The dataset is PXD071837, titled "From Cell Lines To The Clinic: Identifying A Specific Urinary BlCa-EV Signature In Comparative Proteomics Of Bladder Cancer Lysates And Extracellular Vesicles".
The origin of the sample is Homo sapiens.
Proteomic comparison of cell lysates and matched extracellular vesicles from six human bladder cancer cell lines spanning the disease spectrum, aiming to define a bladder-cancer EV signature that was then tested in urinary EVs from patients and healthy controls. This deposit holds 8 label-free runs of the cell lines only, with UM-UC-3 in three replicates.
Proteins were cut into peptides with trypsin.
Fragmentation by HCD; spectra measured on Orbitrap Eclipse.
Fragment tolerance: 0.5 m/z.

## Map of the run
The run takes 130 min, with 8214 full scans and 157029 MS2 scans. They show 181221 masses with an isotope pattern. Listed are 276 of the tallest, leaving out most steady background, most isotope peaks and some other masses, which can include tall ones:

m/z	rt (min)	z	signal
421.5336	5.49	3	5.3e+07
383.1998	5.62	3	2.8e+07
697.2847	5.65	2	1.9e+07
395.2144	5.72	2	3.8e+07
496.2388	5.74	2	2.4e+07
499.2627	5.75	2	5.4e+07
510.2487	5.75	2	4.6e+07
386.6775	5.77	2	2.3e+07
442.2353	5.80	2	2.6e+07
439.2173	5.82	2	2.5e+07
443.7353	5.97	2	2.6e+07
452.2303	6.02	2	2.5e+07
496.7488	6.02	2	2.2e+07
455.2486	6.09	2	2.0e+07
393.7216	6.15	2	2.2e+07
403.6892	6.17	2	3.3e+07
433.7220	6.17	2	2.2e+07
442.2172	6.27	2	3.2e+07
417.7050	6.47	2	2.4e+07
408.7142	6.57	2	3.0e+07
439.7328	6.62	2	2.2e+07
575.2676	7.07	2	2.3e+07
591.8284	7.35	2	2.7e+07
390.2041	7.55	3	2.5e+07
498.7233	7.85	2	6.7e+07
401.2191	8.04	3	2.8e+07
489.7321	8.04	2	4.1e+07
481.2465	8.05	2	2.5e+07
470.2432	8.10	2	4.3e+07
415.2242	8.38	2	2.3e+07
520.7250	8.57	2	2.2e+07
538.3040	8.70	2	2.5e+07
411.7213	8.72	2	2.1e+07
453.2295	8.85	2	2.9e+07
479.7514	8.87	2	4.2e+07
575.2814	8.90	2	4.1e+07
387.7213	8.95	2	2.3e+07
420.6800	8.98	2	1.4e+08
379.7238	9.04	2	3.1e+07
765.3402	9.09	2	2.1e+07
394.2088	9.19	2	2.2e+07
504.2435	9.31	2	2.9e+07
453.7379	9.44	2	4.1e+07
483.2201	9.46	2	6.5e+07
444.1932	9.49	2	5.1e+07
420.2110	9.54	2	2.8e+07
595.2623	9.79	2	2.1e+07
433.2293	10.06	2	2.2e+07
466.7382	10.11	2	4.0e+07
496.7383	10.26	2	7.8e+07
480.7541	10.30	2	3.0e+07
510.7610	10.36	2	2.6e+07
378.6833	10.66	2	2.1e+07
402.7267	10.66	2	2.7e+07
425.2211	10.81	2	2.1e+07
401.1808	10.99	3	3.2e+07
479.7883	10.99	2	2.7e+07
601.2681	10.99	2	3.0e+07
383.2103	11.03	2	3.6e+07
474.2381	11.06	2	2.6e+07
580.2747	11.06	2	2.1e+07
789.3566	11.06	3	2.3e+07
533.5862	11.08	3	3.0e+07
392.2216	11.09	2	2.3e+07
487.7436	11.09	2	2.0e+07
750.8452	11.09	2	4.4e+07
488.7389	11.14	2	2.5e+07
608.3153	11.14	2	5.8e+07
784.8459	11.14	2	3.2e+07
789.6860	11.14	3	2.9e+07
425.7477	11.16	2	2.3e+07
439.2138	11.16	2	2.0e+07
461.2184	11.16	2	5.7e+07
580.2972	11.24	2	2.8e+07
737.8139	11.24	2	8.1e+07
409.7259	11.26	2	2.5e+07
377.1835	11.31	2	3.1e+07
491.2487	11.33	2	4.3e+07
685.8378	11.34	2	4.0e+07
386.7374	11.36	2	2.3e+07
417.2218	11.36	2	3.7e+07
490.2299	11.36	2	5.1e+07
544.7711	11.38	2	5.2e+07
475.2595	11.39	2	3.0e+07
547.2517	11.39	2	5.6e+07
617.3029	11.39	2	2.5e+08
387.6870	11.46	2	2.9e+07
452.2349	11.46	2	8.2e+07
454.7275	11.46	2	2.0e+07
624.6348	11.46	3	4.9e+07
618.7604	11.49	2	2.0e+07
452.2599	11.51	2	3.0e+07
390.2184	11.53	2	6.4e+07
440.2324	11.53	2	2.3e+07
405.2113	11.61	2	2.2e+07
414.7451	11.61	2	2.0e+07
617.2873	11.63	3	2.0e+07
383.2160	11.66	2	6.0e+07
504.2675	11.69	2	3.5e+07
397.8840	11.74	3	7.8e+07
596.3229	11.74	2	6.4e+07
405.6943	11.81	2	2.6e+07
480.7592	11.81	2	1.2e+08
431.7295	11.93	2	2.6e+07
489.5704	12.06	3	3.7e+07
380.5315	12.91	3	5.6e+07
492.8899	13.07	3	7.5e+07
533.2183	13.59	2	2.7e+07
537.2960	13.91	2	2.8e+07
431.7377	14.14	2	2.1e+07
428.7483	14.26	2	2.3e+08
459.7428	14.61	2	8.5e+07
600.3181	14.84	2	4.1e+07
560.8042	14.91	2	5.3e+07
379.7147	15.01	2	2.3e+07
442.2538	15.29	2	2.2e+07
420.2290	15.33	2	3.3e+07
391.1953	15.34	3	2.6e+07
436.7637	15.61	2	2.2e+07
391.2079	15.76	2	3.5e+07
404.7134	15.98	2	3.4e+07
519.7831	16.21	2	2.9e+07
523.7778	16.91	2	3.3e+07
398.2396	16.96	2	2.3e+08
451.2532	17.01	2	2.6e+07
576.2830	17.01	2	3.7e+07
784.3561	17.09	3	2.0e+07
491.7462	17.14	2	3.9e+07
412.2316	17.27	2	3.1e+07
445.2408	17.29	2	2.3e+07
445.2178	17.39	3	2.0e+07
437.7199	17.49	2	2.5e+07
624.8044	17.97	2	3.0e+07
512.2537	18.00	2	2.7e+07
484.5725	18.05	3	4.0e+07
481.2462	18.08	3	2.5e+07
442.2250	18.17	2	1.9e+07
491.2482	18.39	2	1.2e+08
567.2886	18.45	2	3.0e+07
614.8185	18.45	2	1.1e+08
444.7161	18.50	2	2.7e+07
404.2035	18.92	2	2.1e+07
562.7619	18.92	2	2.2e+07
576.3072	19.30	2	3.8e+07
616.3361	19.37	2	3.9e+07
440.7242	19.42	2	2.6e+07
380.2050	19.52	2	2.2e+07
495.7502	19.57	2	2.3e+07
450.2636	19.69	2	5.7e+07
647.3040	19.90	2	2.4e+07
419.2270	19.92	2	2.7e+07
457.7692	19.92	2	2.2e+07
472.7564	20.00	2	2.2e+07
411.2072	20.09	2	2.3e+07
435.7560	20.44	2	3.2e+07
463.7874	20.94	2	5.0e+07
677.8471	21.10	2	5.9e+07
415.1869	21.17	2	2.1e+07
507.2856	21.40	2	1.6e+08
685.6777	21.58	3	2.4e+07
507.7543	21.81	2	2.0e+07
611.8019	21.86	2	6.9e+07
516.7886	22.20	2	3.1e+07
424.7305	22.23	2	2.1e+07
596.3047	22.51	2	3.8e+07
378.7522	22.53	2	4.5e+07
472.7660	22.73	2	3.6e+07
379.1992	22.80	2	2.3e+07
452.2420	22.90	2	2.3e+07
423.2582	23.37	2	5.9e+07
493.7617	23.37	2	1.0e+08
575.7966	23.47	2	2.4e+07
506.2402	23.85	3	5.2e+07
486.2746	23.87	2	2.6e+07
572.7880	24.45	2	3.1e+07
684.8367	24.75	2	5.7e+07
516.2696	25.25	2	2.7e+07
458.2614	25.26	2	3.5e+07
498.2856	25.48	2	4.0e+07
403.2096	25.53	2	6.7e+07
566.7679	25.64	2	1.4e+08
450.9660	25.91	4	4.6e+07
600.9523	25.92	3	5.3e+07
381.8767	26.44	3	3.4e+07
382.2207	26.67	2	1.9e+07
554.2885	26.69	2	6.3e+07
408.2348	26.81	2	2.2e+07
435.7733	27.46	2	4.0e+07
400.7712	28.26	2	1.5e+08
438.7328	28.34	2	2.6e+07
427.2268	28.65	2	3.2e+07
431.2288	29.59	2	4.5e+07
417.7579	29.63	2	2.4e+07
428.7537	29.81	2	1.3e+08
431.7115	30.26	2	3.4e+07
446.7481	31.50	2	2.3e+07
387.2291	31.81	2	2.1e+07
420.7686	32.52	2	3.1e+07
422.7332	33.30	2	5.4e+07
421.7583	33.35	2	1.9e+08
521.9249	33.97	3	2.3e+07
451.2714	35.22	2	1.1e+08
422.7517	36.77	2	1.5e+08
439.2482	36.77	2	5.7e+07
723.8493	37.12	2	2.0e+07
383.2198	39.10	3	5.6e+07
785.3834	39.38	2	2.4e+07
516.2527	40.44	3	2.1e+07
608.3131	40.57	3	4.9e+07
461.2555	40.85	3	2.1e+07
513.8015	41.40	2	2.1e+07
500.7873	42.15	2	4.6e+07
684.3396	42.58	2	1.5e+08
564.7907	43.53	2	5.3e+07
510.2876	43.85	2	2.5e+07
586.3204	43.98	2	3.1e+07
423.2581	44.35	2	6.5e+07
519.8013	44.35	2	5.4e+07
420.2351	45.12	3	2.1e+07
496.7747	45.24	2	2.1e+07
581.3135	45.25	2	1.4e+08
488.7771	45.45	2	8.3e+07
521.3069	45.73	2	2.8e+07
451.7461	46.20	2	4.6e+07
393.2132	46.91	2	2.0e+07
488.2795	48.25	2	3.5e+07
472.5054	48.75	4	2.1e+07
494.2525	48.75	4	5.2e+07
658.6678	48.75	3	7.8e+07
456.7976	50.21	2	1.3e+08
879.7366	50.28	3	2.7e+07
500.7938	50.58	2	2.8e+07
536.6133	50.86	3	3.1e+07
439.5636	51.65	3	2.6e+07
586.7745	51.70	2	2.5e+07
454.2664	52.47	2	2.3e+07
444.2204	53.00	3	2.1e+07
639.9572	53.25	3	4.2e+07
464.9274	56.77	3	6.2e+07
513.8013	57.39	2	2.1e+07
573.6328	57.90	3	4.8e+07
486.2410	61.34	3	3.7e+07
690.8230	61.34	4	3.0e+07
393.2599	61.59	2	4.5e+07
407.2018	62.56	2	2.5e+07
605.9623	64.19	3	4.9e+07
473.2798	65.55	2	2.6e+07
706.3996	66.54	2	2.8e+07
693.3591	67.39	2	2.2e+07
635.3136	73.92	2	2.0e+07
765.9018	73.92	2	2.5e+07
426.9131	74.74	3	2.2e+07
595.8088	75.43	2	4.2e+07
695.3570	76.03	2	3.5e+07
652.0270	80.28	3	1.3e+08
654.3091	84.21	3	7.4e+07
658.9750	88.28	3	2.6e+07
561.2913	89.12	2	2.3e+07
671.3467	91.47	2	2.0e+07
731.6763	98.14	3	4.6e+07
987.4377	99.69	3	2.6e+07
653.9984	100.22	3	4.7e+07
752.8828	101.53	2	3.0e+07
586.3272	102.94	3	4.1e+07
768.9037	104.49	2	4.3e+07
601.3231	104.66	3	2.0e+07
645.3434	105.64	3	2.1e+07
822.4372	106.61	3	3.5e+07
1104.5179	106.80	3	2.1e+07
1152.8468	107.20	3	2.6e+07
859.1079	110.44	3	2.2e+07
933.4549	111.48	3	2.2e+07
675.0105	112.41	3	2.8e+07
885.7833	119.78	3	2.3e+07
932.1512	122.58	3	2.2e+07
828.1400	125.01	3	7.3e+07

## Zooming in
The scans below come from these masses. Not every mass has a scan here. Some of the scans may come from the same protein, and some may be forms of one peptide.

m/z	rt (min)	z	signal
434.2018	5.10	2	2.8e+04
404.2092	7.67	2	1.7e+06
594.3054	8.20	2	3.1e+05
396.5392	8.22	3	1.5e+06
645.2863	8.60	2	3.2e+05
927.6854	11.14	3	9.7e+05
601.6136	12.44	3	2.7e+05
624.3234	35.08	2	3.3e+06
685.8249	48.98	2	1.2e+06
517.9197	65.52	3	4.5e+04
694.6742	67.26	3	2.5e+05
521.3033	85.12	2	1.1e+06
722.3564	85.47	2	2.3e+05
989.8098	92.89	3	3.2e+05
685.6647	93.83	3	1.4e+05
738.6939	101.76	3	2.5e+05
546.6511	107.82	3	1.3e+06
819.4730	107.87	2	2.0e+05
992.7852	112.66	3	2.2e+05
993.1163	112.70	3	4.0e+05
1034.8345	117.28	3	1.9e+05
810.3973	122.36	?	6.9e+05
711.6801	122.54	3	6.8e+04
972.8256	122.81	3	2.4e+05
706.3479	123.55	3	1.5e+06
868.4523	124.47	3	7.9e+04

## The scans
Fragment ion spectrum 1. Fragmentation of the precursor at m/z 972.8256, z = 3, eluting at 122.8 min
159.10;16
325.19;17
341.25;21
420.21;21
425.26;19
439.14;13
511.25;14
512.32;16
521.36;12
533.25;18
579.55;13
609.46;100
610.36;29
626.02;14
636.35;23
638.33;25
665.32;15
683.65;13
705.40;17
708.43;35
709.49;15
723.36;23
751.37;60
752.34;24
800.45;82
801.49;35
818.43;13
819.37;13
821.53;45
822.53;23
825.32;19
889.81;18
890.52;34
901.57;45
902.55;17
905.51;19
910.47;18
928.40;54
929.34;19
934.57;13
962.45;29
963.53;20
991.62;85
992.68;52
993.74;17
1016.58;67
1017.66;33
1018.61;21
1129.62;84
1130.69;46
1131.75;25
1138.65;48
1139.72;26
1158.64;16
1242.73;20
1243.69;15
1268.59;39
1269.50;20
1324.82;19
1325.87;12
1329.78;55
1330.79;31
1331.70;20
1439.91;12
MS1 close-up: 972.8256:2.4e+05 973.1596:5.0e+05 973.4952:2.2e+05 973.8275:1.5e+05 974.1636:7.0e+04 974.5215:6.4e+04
Annotation:
* 512.32 = y4
* 609.46 = y5
* 708.43 = y6
* 821.53 = y7
* 934.57 = y8
* 991.62 = y9
* 1138.65 = y10
* 1324.82 = y11
* 825.32 = y14²⁺
* 425.26 = b4
* 928.40 = b9
* 1268.59 = b12
* 683.65 = b13²⁺
* 889.81 = b16²⁺
* 910.47 = b9-H2O
* 159.10 = immonium W
* 610.36 = y5 13C
* 709.49 = y6 13C
* 822.53 = y7 13C
* 929.34 = b9 13C
* 992.68 = y9 13C
* 1139.72 = y10 13C
* 1269.50 = b12 13C
* 1325.87 = y11 13C
Peptide call: TPEPESSEAPQDPLNWFGILVPHSLR
Assignment confidence: 0.90
Protein: Vacuolar ATPase assembly protein VMA22 (VMA22, Q96NT0)

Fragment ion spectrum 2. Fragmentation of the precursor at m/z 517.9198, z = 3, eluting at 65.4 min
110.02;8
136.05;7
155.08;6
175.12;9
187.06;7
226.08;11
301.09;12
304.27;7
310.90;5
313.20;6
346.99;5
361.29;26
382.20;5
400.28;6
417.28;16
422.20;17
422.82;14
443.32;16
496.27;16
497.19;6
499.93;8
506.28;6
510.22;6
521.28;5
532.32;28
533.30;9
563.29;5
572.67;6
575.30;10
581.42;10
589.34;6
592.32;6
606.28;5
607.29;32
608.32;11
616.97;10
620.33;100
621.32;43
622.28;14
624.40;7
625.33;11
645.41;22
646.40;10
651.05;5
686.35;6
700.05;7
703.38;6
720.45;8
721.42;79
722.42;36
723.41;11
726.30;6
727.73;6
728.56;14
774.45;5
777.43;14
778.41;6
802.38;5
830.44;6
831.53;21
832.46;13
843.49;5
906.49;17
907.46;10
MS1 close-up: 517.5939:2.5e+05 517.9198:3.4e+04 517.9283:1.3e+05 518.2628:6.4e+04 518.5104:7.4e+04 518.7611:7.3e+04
Annotation:
* 496.27 = y4
* 625.33 = y5
* 313.20 = y5²⁺
* 301.09 = b2
* 400.28 = b3
* 563.29 = b4
* 620.33 = b5
* 830.44 = b7
* 703.38 = b12²⁺
* 607.29 = y5-H2O
* 382.20 = b3-H2O
* 592.32 = a5
* 110.02 = immonium H
* 136.05 = immonium Y
* 497.19 = y4 13C
* 621.32 = b5 13C
Peptide call: HYVYGPLPQ(deam)SFDK
Assignment confidence: 0.60
Other possibilities: HYVYGPLPQSFDK with an M+1 precursor 0.10
The 1 Da shift has two readings: isotope or deamidation.
Protein: Cytochrome c oxidase subunit 4 isoform 1, mitochondrial (COX4I1, P13073), if the peptide is right

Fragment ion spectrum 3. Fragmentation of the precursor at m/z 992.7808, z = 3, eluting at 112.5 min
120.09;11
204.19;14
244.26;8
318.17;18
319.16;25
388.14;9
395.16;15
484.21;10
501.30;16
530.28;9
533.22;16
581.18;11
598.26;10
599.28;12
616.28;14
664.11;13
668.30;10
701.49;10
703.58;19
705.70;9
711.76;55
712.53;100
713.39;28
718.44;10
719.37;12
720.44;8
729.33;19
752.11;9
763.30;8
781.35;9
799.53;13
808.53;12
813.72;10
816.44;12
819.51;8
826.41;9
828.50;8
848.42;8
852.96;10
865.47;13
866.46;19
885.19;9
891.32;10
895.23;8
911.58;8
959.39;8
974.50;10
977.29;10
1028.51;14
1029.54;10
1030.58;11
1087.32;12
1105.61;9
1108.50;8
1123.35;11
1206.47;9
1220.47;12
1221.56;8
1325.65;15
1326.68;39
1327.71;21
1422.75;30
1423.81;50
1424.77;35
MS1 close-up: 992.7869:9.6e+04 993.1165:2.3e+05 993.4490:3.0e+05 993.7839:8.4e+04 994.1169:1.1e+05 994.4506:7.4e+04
Annotation:
* 204.19 = y2
* 318.17 = y3
* 718.44 = y6
* 865.47 = y7
* 1028.51 = y8
* 1325.65 = y11
* 1422.75 = y12
* 388.14 = b4
* 501.30 = b5
* 616.28 = b6
* 729.33 = b7
* 816.44 = b8
* 1123.35 = b10
* 826.41 = b15²⁺
* 848.42 = y7-NH3
* 484.21 = b5-NH3
* 598.26 = b6-H2O
* 599.28 = b6-NH3
* 959.39 = b9-NH3
* 1206.47 = b11-H2O
* 711.76 = b13-H2O²⁺ or y12²⁺
* 120.09 = immonium F
* 1029.54 = y8 13C
Peptide call: SGENLDLSC(cam)FTESNPPAEYFWTINGK
Assignment confidence: 0.99
Protein: Pregnancy-specific beta-1-glycoprotein 9 (PSG9, Q00887)

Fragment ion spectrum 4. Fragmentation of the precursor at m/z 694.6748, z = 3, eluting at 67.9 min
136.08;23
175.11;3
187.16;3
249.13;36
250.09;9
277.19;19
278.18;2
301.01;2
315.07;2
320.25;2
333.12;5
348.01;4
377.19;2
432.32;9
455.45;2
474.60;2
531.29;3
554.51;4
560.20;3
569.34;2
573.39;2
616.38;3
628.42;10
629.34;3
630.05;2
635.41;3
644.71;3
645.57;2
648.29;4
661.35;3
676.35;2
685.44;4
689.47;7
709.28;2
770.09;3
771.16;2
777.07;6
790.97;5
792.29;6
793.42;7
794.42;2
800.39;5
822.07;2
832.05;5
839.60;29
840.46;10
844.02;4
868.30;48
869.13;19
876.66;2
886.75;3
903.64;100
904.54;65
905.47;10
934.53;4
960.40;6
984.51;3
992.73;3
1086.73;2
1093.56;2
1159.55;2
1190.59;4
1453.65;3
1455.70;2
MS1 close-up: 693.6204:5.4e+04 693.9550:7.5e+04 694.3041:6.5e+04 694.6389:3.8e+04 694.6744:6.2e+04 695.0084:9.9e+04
Annotation:
* 175.11 = y1
* 333.12 = y3
* 616.38 = y6
* 709.28 = y12²⁺
* 790.97 = y13²⁺
* 839.60 = y14²⁺
* 868.30 = y15²⁺
* 903.64 = y16²⁺
* 277.19 = b2
* 832.05 = b14²⁺
* 249.13 = a2
* 320.25 = a3
* 136.08 = immonium Y
Peptide call: YIAGPYEC(cam)EIRNPVSASR
Assignment confidence: 0.99
Protein: Pregnancy-specific beta-1-glycoprotein 9 (PSG9, Q00887) (or a close relative)

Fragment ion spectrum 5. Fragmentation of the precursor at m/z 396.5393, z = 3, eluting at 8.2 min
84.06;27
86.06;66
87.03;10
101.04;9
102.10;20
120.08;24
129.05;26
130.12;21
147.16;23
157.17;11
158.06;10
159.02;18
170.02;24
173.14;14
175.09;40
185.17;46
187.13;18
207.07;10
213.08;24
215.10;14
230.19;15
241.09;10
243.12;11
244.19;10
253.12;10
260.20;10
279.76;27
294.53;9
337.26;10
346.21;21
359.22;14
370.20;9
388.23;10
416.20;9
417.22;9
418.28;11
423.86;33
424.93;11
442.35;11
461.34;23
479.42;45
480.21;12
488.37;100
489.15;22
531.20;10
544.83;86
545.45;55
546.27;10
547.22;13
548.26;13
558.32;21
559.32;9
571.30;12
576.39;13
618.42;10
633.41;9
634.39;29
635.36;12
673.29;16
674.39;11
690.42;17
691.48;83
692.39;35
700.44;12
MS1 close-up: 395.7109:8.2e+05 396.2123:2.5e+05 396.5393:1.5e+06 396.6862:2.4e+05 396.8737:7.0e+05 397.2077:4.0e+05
Annotation:
* 175.09 = y1
* 417.22 = y3
* 488.37 = y4
* 673.29 = y6
* 337.26 = y6²⁺
* 173.14 = b2
* 230.19 = b3
* 700.44 = b8
* 86.06 = immonium L/I
Peptide call: ATGGDINAAIER
Assignment confidence: 0.99
Protein: Ubiquilin-1 (UBQLN1, Q9UMX0) (or a close relative)

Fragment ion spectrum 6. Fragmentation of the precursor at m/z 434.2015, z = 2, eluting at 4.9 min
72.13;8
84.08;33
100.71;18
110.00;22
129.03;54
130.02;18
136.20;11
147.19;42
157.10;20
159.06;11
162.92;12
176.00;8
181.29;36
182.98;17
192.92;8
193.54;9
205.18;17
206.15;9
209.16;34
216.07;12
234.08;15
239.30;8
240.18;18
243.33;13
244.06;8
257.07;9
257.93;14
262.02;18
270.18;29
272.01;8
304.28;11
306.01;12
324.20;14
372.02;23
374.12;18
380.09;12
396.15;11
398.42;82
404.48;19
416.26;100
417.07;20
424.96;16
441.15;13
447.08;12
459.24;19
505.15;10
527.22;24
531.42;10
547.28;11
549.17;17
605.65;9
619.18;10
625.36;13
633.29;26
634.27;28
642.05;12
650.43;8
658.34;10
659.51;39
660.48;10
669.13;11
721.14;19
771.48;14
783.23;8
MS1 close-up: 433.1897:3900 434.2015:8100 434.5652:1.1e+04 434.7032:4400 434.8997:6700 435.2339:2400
Annotation:
* 147.19 = y1
* 262.02 = y2
* 416.26 = y4
* 659.51 = y6
* 209.16 = b2
* 324.20 = b3
* 549.17 = b5
* 721.14 = b7
* 129.03 = y1-H2O
* 181.29 = a2
* 110.00 = immonium H
* 417.07 = y4 13C
* 660.48 = y6 13C
Peptide call: AHDQPGDK
Assignment confidence: 0.99
Protein: Fatty acid desaturase 3 (FADS3, Q9Y5Q0)

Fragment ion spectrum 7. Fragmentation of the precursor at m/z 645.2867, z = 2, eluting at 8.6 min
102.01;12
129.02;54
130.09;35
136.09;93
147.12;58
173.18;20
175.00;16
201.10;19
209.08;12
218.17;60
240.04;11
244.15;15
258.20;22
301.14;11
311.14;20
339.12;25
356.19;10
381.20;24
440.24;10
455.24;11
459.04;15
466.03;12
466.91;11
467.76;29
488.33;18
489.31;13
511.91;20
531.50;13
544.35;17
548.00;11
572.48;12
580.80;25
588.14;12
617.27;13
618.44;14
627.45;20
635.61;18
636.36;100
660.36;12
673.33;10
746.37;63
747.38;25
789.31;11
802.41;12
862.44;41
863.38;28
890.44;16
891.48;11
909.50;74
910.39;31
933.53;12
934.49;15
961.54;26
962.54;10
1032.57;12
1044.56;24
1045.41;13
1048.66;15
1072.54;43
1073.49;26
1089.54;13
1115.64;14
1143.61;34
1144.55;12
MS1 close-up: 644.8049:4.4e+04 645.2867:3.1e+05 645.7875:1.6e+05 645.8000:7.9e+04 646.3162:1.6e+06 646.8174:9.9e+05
Annotation:
* 147.12 = y1
* 218.17 = y2
* 381.20 = y3
* 544.35 = y4
* 673.33 = y5
* 802.41 = y6
* 580.80 = y9²⁺
* 488.33 = b4
* 617.27 = b5
* 746.37 = b6
* 909.50 = b7
* 1072.54 = b8
* 1143.61 = b9
* 129.02 = y1-H2O
* 201.10 = y2-NH3
* 356.19 = b3-NH3
* 102.01 = a1
* 258.20 = a2
* 636.36 = prec-H2O²⁺
* 136.09 = immonium Y
* 747.38 = b6 13C
* 910.39 = b7 13C
* 1073.49 = b8 13C
* 1144.55 = b9 13C
Peptide call: ERSDEEYYAK
Assignment confidence: 0.99
Protein: Transforming growth factor beta-2 proprotein (TGFB2, P61812)

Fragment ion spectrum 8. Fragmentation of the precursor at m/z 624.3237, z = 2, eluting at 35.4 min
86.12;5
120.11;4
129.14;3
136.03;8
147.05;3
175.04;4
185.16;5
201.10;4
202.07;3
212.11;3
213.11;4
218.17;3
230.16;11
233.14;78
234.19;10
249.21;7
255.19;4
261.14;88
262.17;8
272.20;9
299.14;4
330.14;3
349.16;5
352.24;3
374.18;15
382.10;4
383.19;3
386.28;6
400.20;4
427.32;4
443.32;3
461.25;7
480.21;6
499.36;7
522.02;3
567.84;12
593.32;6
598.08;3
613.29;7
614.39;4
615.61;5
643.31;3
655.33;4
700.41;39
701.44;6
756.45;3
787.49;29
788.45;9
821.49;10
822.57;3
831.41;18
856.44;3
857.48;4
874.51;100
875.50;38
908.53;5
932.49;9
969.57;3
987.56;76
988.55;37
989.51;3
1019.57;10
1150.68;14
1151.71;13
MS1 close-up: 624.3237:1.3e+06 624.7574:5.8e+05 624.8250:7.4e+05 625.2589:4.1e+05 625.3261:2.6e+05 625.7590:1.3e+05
Annotation:
* 175.04 = y1
* 272.20 = y2
* 386.28 = y3
* 499.36 = y4
* 613.29 = y5
* 700.41 = y6
* 787.49 = y7
* 874.51 = y8
* 987.56 = y9
* 1150.68 = y10
* 261.14 = b2
* 374.18 = b3
* 461.25 = b4
* 255.19 = y2-NH3
* 856.44 = y8-H2O
* 857.48 = y8-NH3
* 969.57 = y9-H2O
* 443.32 = b4-H2O
* 233.14 = a2
* 86.12 = immonium L/I
* 136.03 = immonium Y
* 701.44 = y6 13C
* 788.45 = y7 13C
* 875.50 = y8 13C
* 988.55 = y9 13C
* 1151.71 = y10 13C
Peptide call: PYISSSNLNPR
Assignment confidence: 0.99
Protein: Pregnancy-specific beta-1-glycoprotein 9 (PSG9, Q00887)

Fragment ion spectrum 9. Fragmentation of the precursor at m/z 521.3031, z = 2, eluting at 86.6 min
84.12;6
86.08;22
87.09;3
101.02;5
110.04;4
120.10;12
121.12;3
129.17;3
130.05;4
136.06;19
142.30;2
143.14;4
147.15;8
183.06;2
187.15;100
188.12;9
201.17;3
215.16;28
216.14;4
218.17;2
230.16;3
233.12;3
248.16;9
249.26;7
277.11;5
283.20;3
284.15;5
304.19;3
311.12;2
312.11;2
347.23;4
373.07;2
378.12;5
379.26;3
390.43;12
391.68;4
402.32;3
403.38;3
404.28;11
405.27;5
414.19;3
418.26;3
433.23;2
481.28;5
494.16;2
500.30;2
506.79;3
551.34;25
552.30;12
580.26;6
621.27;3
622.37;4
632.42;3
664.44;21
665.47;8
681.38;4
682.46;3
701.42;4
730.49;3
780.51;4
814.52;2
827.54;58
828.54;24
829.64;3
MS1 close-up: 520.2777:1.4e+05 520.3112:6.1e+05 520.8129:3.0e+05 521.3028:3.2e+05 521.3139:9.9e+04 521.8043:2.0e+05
Annotation:
* 147.15 = y1
* 248.16 = y2
* 347.23 = y3
* 404.28 = y4
* 551.34 = y5
* 664.44 = y6
* 827.54 = y7
* 215.16 = b2
* 129.17 = y1-H2O
* 230.16 = y2-H2O
* 187.15 = a2
* 86.08 = immonium L/I
* 120.10 = immonium F
* 136.06 = immonium Y
* 552.30 = y5 13C
* 665.47 = y6 13C
* 828.54 = y7 13C
Peptide call: TLYLFGVTK
Assignment confidence: 0.99
Protein: Pregnancy-specific beta-1-glycoprotein 9 (PSG9, Q00887) (or a close relative)

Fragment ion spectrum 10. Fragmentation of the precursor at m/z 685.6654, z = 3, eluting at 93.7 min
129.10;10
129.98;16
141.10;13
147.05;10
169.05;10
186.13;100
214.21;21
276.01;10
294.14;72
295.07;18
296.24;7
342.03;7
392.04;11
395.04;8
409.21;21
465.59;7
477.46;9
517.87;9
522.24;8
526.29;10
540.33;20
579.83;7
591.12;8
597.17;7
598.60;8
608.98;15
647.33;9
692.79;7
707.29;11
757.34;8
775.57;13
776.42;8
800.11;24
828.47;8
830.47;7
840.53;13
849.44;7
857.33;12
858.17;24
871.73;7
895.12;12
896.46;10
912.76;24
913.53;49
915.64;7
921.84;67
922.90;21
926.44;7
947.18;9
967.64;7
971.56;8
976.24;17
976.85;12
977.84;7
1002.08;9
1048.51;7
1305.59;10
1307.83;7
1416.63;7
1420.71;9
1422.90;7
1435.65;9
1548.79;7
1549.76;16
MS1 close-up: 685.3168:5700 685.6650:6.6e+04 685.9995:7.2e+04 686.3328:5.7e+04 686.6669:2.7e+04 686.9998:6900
Annotation:
* 147.05 = y1
* 294.14 = y2
* 409.21 = y3
* 522.24 = y4
* 526.29 = y8²⁺
* 800.11 = y12²⁺
* 857.33 = y13²⁺
* 921.84 = y14²⁺
* 214.21 = b2
* 342.03 = b3
* 129.10 = y1-H2O
* 129.98 = y1-NH3
* 276.01 = y2-H2O
* 186.13 = a2
Peptide call: NVQDNC(cam)C(cam)LRPLYIDFK
Assignment confidence: 0.99
Protein: Transforming growth factor beta-2 proprotein (TGFB2, P61812)

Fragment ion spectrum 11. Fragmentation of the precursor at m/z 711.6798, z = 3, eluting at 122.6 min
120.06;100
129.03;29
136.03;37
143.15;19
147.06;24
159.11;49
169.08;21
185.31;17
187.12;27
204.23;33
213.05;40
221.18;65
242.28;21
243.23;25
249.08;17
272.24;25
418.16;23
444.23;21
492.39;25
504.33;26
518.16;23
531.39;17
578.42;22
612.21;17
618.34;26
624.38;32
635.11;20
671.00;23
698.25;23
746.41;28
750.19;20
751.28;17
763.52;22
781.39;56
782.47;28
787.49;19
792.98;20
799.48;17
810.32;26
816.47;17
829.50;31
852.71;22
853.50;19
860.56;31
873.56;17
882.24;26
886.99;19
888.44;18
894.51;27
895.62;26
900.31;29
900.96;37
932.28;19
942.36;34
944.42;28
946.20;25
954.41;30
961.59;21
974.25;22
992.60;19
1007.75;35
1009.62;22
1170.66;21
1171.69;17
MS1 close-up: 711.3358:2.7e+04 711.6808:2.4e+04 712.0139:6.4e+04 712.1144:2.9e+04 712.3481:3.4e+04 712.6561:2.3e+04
Annotation:
* 147.06 = y1
* 204.23 = y2
* 418.16 = y4
* 531.39 = y5
* 781.39 = y7
* 894.51 = y8
* 1007.75 = y9
* 504.33 = y9²⁺
* 1170.66 = y10
* 900.96 = y15²⁺
* 974.25 = y16²⁺
* 187.12 = b2
* 763.52 = y7-H2O
* 169.08 = b2-H2O
* 159.11 = a2
* 136.03 = immonium Y
* 782.47 = y7 13C
* 1171.69 = y10 13C
Peptide call: GEM(ox)TDLYHYIISYIVDGK
Assignment confidence: 0.98
Protein: Pregnancy-specific beta-1-glycoprotein 9 (PSG9, Q00887)

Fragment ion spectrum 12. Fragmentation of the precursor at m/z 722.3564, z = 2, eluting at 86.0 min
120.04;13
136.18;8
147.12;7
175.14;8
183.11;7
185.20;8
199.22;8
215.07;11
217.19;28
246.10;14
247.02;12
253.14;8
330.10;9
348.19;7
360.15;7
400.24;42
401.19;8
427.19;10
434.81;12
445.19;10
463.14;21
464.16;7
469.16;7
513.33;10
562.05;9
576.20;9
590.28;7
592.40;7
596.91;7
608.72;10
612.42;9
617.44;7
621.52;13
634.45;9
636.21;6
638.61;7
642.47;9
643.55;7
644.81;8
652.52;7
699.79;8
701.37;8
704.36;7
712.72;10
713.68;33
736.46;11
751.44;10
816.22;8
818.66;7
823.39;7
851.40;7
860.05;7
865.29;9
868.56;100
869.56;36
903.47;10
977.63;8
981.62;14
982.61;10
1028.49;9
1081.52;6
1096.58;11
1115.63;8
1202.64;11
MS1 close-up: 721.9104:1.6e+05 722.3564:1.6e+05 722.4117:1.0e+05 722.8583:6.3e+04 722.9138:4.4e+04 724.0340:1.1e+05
Annotation:
* 147.12 = y1
* 246.10 = y2
* 400.24 = y4
* 513.33 = y5
* 642.47 = y6
* 868.56 = y8
* 434.81 = y8²⁺
* 981.62 = y9
* 1096.58 = y10
* 217.19 = b2
* 348.19 = b3
* 463.14 = b4
* 576.20 = b5
* 851.40 = y8-NH3
* 199.22 = b2-H2O
* 330.10 = b3-H2O
* 445.19 = b4-H2O
* 713.68 = prec-H2O²⁺
* 401.19 = y4 13C
* 464.16 = b4 13C
* 869.56 = y8 13C
* 982.61 = y9 13C
Peptide call: DTMDLPEELPGVK
Assignment confidence: 0.99
Protein: Methylmalonyl-CoA mutase, mitochondrial (MMUT, P22033)

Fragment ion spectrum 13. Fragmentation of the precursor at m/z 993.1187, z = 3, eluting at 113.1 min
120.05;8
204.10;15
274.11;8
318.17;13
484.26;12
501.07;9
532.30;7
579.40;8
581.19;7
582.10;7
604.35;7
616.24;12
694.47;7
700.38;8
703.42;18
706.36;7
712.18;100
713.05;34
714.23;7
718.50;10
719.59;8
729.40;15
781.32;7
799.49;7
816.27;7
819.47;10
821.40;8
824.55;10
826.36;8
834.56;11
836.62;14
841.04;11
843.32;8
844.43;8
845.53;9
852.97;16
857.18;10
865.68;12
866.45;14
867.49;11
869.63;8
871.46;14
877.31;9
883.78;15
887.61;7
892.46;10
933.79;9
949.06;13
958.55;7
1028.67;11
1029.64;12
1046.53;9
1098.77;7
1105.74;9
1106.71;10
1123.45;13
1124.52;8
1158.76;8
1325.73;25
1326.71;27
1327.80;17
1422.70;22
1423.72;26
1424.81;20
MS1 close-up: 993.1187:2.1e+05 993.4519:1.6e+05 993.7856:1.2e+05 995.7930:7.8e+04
Annotation:
* 204.10 = y2
* 318.17 = y3
* 532.30 = y5
* 718.50 = y6
* 579.40 = y9²⁺
* 1325.73 = y11
* 1422.70 = y12
* 877.31 = y15²⁺
* 274.11 = b3
* 616.24 = b6
* 729.40 = b7
* 816.27 = b8
* 1123.45 = b10
* 826.36 = b15²⁺
* 700.38 = y6-H2O
* 484.26 = b5-NH3
* 712.18 = y12²⁺ or b13-H2O²⁺
* 120.05 = immonium F
Peptide call: SGENLDLSC(cam)FTESNPPAEYFWTINGK with an M+1 precursor
Assignment confidence: 0.99
Protein: Pregnancy-specific beta-1-glycoprotein 9 (PSG9, Q00887)

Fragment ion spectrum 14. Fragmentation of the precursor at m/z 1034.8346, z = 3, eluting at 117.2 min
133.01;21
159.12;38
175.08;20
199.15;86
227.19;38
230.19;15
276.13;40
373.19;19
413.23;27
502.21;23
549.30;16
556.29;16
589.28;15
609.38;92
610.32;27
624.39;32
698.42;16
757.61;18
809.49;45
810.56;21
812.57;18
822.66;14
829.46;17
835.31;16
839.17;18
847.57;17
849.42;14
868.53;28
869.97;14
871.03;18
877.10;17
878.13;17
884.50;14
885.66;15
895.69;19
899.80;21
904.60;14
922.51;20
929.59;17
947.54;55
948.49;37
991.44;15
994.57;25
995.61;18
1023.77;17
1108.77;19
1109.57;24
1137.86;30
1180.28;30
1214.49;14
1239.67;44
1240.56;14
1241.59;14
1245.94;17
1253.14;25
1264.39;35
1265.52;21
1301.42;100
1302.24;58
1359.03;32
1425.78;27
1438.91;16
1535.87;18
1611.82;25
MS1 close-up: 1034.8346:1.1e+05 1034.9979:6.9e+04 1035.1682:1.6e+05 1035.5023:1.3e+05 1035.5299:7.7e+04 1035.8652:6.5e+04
Annotation:
* 175.08 = y1
* 413.23 = y3
* 609.38 = y5
* 809.49 = y7
* 994.57 = y9
* 1239.67 = y11
* 1425.78 = y12
* 1611.82 = y13
* 1023.77 = y17²⁺
* 1137.86 = y19²⁺
* 1301.42 = y22²⁺
* 1359.03 = y23²⁺
* 1438.91 = y24²⁺
* 227.19 = b2
* 502.21 = b4
* 829.46 = b7
* 199.15 = a2
* 159.12 = immonium W
* 610.32 = y5 13C
* 810.56 = y7 13C
* 995.61 = y9 13C
* 1240.56 = y11 13C
Peptide call: LIC(cam)DPETLDASYLWWMNGQSLPVTHR
Assignment confidence: 0.99
Protein: Pregnancy-specific beta-1-glycoprotein 9 (PSG9, Q00887)

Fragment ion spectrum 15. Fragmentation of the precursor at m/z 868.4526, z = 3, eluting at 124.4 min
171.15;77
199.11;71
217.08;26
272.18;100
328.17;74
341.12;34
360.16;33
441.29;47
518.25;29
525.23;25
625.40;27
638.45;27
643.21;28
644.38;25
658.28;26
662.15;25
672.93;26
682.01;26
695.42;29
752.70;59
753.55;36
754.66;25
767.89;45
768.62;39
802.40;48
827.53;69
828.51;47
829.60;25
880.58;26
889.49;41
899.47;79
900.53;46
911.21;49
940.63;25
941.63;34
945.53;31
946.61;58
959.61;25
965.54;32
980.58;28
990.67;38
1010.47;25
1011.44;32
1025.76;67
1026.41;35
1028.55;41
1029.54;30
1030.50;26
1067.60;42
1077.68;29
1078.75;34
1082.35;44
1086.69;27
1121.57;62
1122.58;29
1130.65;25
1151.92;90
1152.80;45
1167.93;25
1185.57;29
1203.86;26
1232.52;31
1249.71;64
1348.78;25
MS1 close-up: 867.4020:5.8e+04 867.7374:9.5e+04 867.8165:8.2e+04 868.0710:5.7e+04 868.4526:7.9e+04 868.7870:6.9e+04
Annotation:
* 802.40 = y7
* 965.54 = y8
* 1121.57 = y10
* 1249.71 = y11
* 1348.78 = y12
* 911.21 = y16²⁺
* 946.61 = y17²⁺
* 1025.76 = y19²⁺
* 1082.35 = y20²⁺
* 199.11 = b2
* 328.17 = b3
* 441.29 = b4
* 625.40 = b6
* 1185.57 = b22²⁺
* 518.25 = y5-H2O
* 695.42 = b7-NH3
* 171.15 = a2
* 1122.58 = y10 13C
Peptide call: VVELLASALMDLVQGVYHENSTSK
Assignment confidence: 0.99
Protein: All trans-polyprenyl-diphosphate synthase PDSS2 (PDSS2, Q86YH6)

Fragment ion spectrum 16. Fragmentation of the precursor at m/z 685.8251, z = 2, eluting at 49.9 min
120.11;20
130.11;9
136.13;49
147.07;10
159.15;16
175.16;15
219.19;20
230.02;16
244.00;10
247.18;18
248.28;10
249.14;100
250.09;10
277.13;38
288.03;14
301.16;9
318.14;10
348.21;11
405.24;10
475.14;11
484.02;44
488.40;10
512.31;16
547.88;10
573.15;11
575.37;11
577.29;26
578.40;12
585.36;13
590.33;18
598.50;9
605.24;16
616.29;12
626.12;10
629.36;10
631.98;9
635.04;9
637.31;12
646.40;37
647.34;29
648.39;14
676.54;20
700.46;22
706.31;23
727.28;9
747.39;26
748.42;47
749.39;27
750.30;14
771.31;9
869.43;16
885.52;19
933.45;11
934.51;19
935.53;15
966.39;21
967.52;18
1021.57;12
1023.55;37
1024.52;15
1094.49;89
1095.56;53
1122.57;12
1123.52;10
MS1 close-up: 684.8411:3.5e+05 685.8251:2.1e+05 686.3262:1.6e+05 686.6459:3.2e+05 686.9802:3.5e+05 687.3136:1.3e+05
Relative to scan 4, the neutral mass is about 711.37 Da lighter. The peaks in common include that scan's b2 and y1. Shifted by that mass, divided by the ion's charge: scan 4's y14²⁺ to 484.02 (y7²⁺ here), y15²⁺ to 512.31 (y8²⁺ here), y16²⁺ to 547.88 (y9²⁺ here).
Annotation:
* 175.16 = y1
* 577.29 = y4
* 706.31 = y5
* 869.43 = y6
* 966.39 = y7
* 484.02 = y7²⁺
* 1023.55 = y8
* 512.31 = y8²⁺
* 1094.49 = y9
* 547.88 = y9²⁺
* 277.13 = b2
* 348.21 = b3
* 405.24 = b4
* 249.14 = a2
* 637.31 = a6
* 578.40 = y4 13C
* 1024.52 = y8 13C
* 1095.56 = y9 13C
Peptide call: YIAGPYEC(cam)EIR
Assignment confidence: 0.99
Protein: Pregnancy-specific beta-1-glycoprotein 9 (PSG9, Q00887) (or a close relative)

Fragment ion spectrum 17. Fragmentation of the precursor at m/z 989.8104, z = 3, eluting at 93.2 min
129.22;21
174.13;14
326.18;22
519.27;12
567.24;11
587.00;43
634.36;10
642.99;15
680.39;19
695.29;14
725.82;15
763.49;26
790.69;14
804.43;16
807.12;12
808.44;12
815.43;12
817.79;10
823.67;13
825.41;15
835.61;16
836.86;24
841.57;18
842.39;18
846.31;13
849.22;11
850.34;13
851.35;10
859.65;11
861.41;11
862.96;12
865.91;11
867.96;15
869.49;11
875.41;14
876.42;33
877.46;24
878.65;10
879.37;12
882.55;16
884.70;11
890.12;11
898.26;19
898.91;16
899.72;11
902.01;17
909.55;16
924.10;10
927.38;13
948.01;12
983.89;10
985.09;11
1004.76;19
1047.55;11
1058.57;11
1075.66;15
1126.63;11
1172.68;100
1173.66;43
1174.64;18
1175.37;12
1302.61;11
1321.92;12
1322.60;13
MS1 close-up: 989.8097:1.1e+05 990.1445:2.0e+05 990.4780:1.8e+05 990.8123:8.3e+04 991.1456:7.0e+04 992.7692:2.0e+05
Annotation:
* 519.27 = y5
* 634.36 = y6
* 763.49 = y7
* 876.42 = y8
* 1075.66 = y10
* 1172.68 = y11
* 587.00 = y11²⁺
* 1321.92 = y24²⁺
* 326.18 = b3
* 680.39 = b7
* 725.82 = b13²⁺
* 1058.57 = y10-NH3
* 983.89 = prec-H2O³⁺
* 877.46 = y8 13C
* 1173.66 = y11 13C
Peptide call: IPDPSAVKPEDWDESEPAQIEDSSVVK
Assignment confidence: 0.99
Protein: Calmegin (CLGN, O14967)

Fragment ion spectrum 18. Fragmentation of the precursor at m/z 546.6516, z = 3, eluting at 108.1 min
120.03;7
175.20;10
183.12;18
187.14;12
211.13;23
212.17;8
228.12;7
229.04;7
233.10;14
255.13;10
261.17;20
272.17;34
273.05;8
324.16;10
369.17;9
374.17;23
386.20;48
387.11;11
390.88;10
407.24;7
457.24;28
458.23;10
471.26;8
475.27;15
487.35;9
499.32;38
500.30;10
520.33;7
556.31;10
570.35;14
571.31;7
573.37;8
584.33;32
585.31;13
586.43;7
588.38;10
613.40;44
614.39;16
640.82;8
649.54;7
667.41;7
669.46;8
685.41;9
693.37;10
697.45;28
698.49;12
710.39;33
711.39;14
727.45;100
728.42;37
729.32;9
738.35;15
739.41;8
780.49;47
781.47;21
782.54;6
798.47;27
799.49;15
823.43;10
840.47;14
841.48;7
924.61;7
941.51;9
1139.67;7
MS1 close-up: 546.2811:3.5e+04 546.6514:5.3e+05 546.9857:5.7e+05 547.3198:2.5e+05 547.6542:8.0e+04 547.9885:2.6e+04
Annotation:
* 175.20 = y1
* 272.17 = y2
* 386.20 = y3
* 499.32 = y4
* 613.40 = y5
* 727.45 = y6
* 840.47 = y7
* 941.51 = y8
* 471.26 = y8²⁺
* 211.13 = b2
* 324.16 = b3
* 584.33 = b5
* 697.45 = b6
* 798.47 = b7
* 1139.67 = b10
* 570.35 = b10²⁺
* 255.13 = y2-NH3
* 369.17 = y3-NH3
* 710.39 = y6-NH3
* 823.43 = y7-NH3
* 780.49 = b7-H2O
* 390.88 = b7-H2O²⁺
* 183.12 = a2
* 556.31 = a5
* 669.46 = a6
* 387.11 = y3 13C
* 500.30 = y4 13C
* 585.31 = b5 13C
* 614.39 = y5 13C
* 698.49 = b6 13C
* 711.39 = y6-NH3 13C
* 728.42 = y6 13C
* 781.47 = b7-H2O 13C
* 799.49 = b7 13C
* 841.48 = y7 13C
Peptide call: LPIPYITINNLNPR
Assignment confidence: 0.99
Protein: Pregnancy-specific beta-1-glycoprotein 9 (PSG9, Q00887)

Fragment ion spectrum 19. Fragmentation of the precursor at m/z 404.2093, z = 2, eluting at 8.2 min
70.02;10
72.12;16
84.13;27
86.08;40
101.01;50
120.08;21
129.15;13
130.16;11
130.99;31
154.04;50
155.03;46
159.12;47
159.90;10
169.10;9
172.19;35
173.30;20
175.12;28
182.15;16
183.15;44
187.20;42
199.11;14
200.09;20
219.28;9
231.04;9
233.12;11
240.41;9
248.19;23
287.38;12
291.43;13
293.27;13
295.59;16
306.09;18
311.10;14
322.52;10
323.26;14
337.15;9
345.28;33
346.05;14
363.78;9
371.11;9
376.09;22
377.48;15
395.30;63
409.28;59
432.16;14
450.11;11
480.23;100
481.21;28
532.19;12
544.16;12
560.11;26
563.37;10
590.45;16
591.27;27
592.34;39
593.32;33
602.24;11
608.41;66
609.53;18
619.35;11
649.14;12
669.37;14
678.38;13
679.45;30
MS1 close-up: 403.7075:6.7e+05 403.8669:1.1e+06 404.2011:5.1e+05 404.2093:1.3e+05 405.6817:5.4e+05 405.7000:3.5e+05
Annotation:
* 175.12 = y1
* 409.28 = y3
* 480.23 = y4
* 608.41 = y5
* 679.45 = y6
* 200.09 = b2
* 182.15 = b2-H2O
* 183.15 = b2-NH3
* 311.10 = b3-NH3
* 101.01 = a1
* 172.19 = a2
* 395.30 = prec-H2O²⁺
* 120.08 = immonium F
* 481.21 = y4 13C
* 609.53 = y5 13C
Peptide call: QAQASFR
Assignment confidence: 0.99
Protein: Vacuolar ATPase assembly protein VMA22 (VMA22, Q96NT0)

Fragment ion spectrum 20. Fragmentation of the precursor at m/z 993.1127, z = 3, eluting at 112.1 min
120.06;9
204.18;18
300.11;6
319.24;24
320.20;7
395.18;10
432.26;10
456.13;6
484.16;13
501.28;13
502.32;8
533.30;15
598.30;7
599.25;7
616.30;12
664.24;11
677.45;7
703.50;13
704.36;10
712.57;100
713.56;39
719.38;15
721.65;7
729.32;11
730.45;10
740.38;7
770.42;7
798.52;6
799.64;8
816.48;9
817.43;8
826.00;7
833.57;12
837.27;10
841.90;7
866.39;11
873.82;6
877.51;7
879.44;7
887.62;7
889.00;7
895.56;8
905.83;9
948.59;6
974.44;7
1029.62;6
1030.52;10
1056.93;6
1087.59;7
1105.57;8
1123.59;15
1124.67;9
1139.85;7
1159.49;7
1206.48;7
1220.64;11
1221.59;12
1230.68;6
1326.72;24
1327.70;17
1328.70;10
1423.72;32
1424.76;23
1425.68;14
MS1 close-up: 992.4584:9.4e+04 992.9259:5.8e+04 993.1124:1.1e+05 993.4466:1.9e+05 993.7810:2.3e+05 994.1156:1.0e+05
Relative to scan 3, this peptide measures about 1.00 Da heavier. The peaks in common include that scan's b5, b6, b7, b8, b10 and y2.
Annotation:
* 204.18 = y2
* 319.24 = y3
* 432.26 = y4
* 533.30 = y5
* 719.38 = y6
* 866.39 = y7
* 1029.62 = y8
* 1326.72 = y11
* 1423.72 = y12
* 712.57 = y12²⁺
* 877.51 = y15²⁺
* 501.28 = b5
* 616.30 = b6
* 729.32 = b7
* 816.48 = b8
* 1123.59 = b10
* 484.16 = b5-NH3
* 598.30 = b6-H2O
* 599.25 = b6-NH3
* 798.52 = b8-H2O
* 1105.57 = b10-H2O
* 1206.48 = b11-H2O
* 120.06 = immonium F
* 1124.67 = b10 13C
* 1327.70 = y11 13C
* 1424.76 = y12 13C
Peptide call: SGENLDLSC(cam)FTESNPPAEYFWTIN(deam)GK
Assignment confidence: 0.99
Protein: Pregnancy-specific beta-1-glycoprotein 9 (PSG9, Q00887)

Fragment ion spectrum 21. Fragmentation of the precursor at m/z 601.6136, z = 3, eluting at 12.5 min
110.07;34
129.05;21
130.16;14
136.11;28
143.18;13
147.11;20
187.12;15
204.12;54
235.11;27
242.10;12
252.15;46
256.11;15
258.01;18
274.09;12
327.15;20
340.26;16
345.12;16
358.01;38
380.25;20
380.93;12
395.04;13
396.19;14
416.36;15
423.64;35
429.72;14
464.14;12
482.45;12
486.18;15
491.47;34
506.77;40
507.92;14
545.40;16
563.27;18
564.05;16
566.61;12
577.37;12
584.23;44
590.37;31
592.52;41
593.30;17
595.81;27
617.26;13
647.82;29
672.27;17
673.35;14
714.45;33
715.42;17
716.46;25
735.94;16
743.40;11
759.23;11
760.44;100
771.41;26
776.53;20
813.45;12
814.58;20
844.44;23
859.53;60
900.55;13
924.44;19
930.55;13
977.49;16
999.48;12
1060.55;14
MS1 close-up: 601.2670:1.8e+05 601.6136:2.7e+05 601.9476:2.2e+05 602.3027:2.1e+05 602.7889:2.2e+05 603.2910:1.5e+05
Annotation:
* 147.11 = y1
* 204.12 = y2
* 577.37 = y6
* 358.01 = y7²⁺
* 813.45 = y8
* 900.55 = y9
* 1060.55 = y10
* 566.61 = y11²⁺
* 647.82 = y12²⁺
* 776.53 = y15²⁺
* 252.15 = b2
* 396.19 = b4
* 672.27 = b6
* 743.40 = b7
* 545.40 = b10²⁺
* 129.05 = y1-H2O
* 187.12 = y2-NH3
* 235.11 = b2-NH3
* 714.45 = y7 or b13²⁺
* 595.81 = prec-H2O³⁺
* 110.07 = immonium H
* 136.11 = immonium Y
Peptide call: NHSGLYAC(cam)SVHNSATGK
Assignment confidence: 0.99
Protein: Pregnancy-specific beta-1-glycoprotein 9 (PSG9, Q00887)

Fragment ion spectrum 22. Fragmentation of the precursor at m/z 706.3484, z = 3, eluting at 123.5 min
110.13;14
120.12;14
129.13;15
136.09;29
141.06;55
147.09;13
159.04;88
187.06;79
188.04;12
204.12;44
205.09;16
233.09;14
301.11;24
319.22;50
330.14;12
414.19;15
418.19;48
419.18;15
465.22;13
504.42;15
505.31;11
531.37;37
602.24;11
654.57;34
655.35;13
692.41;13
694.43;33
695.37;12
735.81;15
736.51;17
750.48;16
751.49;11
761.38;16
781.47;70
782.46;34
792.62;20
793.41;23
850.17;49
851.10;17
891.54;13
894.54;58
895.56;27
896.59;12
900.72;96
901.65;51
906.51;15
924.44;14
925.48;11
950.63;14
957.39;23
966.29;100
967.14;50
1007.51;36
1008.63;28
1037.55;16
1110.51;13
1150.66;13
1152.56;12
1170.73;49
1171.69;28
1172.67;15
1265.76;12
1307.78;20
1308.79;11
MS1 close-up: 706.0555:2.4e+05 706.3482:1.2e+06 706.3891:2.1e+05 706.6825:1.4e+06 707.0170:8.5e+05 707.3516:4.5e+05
Compared with scan 11, the neutral mass is about 15.99 Da lighter. The peaks in common include that scan's y4, y5, y7, y8, y9, y9²⁺, y10 and y15²⁺. Shifted by that mass, divided by the ion's charge: that scan's y16²⁺ to 966.29.
Annotation:
* 147.09 = y1
* 204.12 = y2
* 319.22 = y3
* 418.19 = y4
* 531.37 = y5
* 694.43 = y6
* 781.47 = y7
* 894.54 = y8
* 1007.51 = y9
* 504.42 = y9²⁺
* 1170.73 = y10
* 1307.78 = y11
* 654.57 = y11²⁺
* 735.81 = y12²⁺
* 792.62 = y13²⁺
* 850.17 = y14²⁺
* 900.72 = y15²⁺
* 966.29 = y16²⁺
* 187.06 = b2
* 1110.51 = b9
* 129.13 = y1-H2O
* 159.04 = a2
* 301.11 = y3-H2O or b3-NH3
* 110.13 = immonium H
* 136.09 = immonium Y
* 695.37 = y6 13C
* 782.46 = y7 13C
* 895.56 = y8 13C
* 1008.63 = y9 13C
* 1171.69 = y10 13C
* 1308.79 = y11 13C
Peptide call: GEMTDLYHYIISYIVDGK
Assignment confidence: 0.99
Protein: Pregnancy-specific beta-1-glycoprotein 9 (PSG9, Q00887)

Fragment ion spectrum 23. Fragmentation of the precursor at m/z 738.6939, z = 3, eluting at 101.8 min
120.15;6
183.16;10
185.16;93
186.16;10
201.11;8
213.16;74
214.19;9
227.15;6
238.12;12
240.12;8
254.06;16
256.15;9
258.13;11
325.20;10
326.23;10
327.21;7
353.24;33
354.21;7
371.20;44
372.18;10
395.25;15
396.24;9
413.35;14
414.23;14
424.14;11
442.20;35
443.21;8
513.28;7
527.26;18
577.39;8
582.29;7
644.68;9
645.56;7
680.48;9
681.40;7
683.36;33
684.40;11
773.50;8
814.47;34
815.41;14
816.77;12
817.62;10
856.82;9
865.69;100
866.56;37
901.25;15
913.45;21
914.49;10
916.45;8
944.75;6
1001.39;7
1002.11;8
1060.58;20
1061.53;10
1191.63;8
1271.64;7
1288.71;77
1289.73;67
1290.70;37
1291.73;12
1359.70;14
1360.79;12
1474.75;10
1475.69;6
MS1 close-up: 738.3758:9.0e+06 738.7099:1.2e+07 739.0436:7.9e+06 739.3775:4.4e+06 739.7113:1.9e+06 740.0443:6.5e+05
Annotation:
* 865.69 = y16²⁺
* 901.25 = y17²⁺
* 944.75 = y18²⁺
* 256.15 = b3
* 1359.70 = b14
* 680.48 = b14²⁺
* 773.50 = b16²⁺
* 238.12 = b3-H2O
* 816.77 = y15²⁺ or b17²⁺
* 120.15 = immonium F
* 1360.79 = b14 13C
Peptide call: SAPASAPQNVFSTTVSSGYNTK
Assignment confidence: 0.40
Protein: Partitioning defective 3 homolog (PARD3, Q8TEW0), if the peptide is right

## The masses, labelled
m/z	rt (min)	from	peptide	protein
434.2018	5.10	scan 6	AHDQPGDK	FADS3
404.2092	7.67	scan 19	QAQASFR	VMA22
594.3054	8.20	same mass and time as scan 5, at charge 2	ATGGDINAAIER	UBQLN1 (or a close relative)
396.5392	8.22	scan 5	ATGGDINAAIER	UBQLN1 (or a close relative)
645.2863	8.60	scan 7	ERSDEEYYAK	TGFB2
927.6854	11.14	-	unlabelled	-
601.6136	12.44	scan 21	NHSGLYAC(cam)SVHNSATGK	PSG9
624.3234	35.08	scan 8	PYISSSNLNPR	PSG9
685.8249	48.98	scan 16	YIAGPYEC(cam)EIR	PSG9 (or a close relative)
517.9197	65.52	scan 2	HYVYGPLPQ(deam)SFDK (uncertain)	COX4I1, if the peptide is right
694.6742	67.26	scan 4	YIAGPYEC(cam)EIRNPVSASR	PSG9 (or a close relative)
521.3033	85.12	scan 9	TLYLFGVTK	PSG9 (or a close relative)
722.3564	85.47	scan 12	DTMDLPEELPGVK	MMUT
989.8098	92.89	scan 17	IPDPSAVKPEDWDESEPAQIEDSSVVK	CLGN
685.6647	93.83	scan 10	NVQDNC(cam)C(cam)LRPLYIDFK	TGFB2
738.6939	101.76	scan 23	SAPASAPQNVFSTTVSSGYNTK (only a guess)	PARD3, if the peptide is right
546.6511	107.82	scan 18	LPIPYITINNLNPR	PSG9
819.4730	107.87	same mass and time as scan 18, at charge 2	LPIPYITINNLNPR	PSG9
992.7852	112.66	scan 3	SGENLDLSC(cam)FTESNPPAEYFWTINGK	PSG9
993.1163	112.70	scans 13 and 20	SGENLDLSC(cam)FTESNPPAEYFWTINGK with an M+1 precursor	PSG9
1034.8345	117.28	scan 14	LIC(cam)DPETLDASYLWWMNGQSLPVTHR	PSG9
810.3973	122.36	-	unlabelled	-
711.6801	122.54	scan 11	GEM(ox)TDLYHYIISYIVDGK	PSG9
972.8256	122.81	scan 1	TPEPESSEAPQDPLNWFGILVPHSLR	VMA22
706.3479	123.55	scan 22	GEMTDLYHYIISYIVDGK	PSG9
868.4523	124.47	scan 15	VVELLASALMDLVQGVYHENSTSK	PDSS2

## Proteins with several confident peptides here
- Scans 1 and 19: 2 peptides of Vacuolar ATPase assembly protein VMA22 (VMA22, Q96NT0). These scans cover residues 110-142 of its 180 residues.
- Scans 3, 4, 8, 9, 11, 13, 14, 16, 18, 20, 21 and 22: 9 peptides of Pregnancy-specific beta-1-glycoprotein 9 (PSG9, Q00887). These scans cover residues 70-87, 149-159, 167-192, 201-227, 239-252, 346-371 and 387-403 of its 426 residues. 3 of the peptides could also come from a close relative.
- Scans 7 and 10: 2 peptides of Transforming growth factor beta-2 proprotein (TGFB2, P61812). These scans cover residues 92-101 and 312-327 of its 414 residues.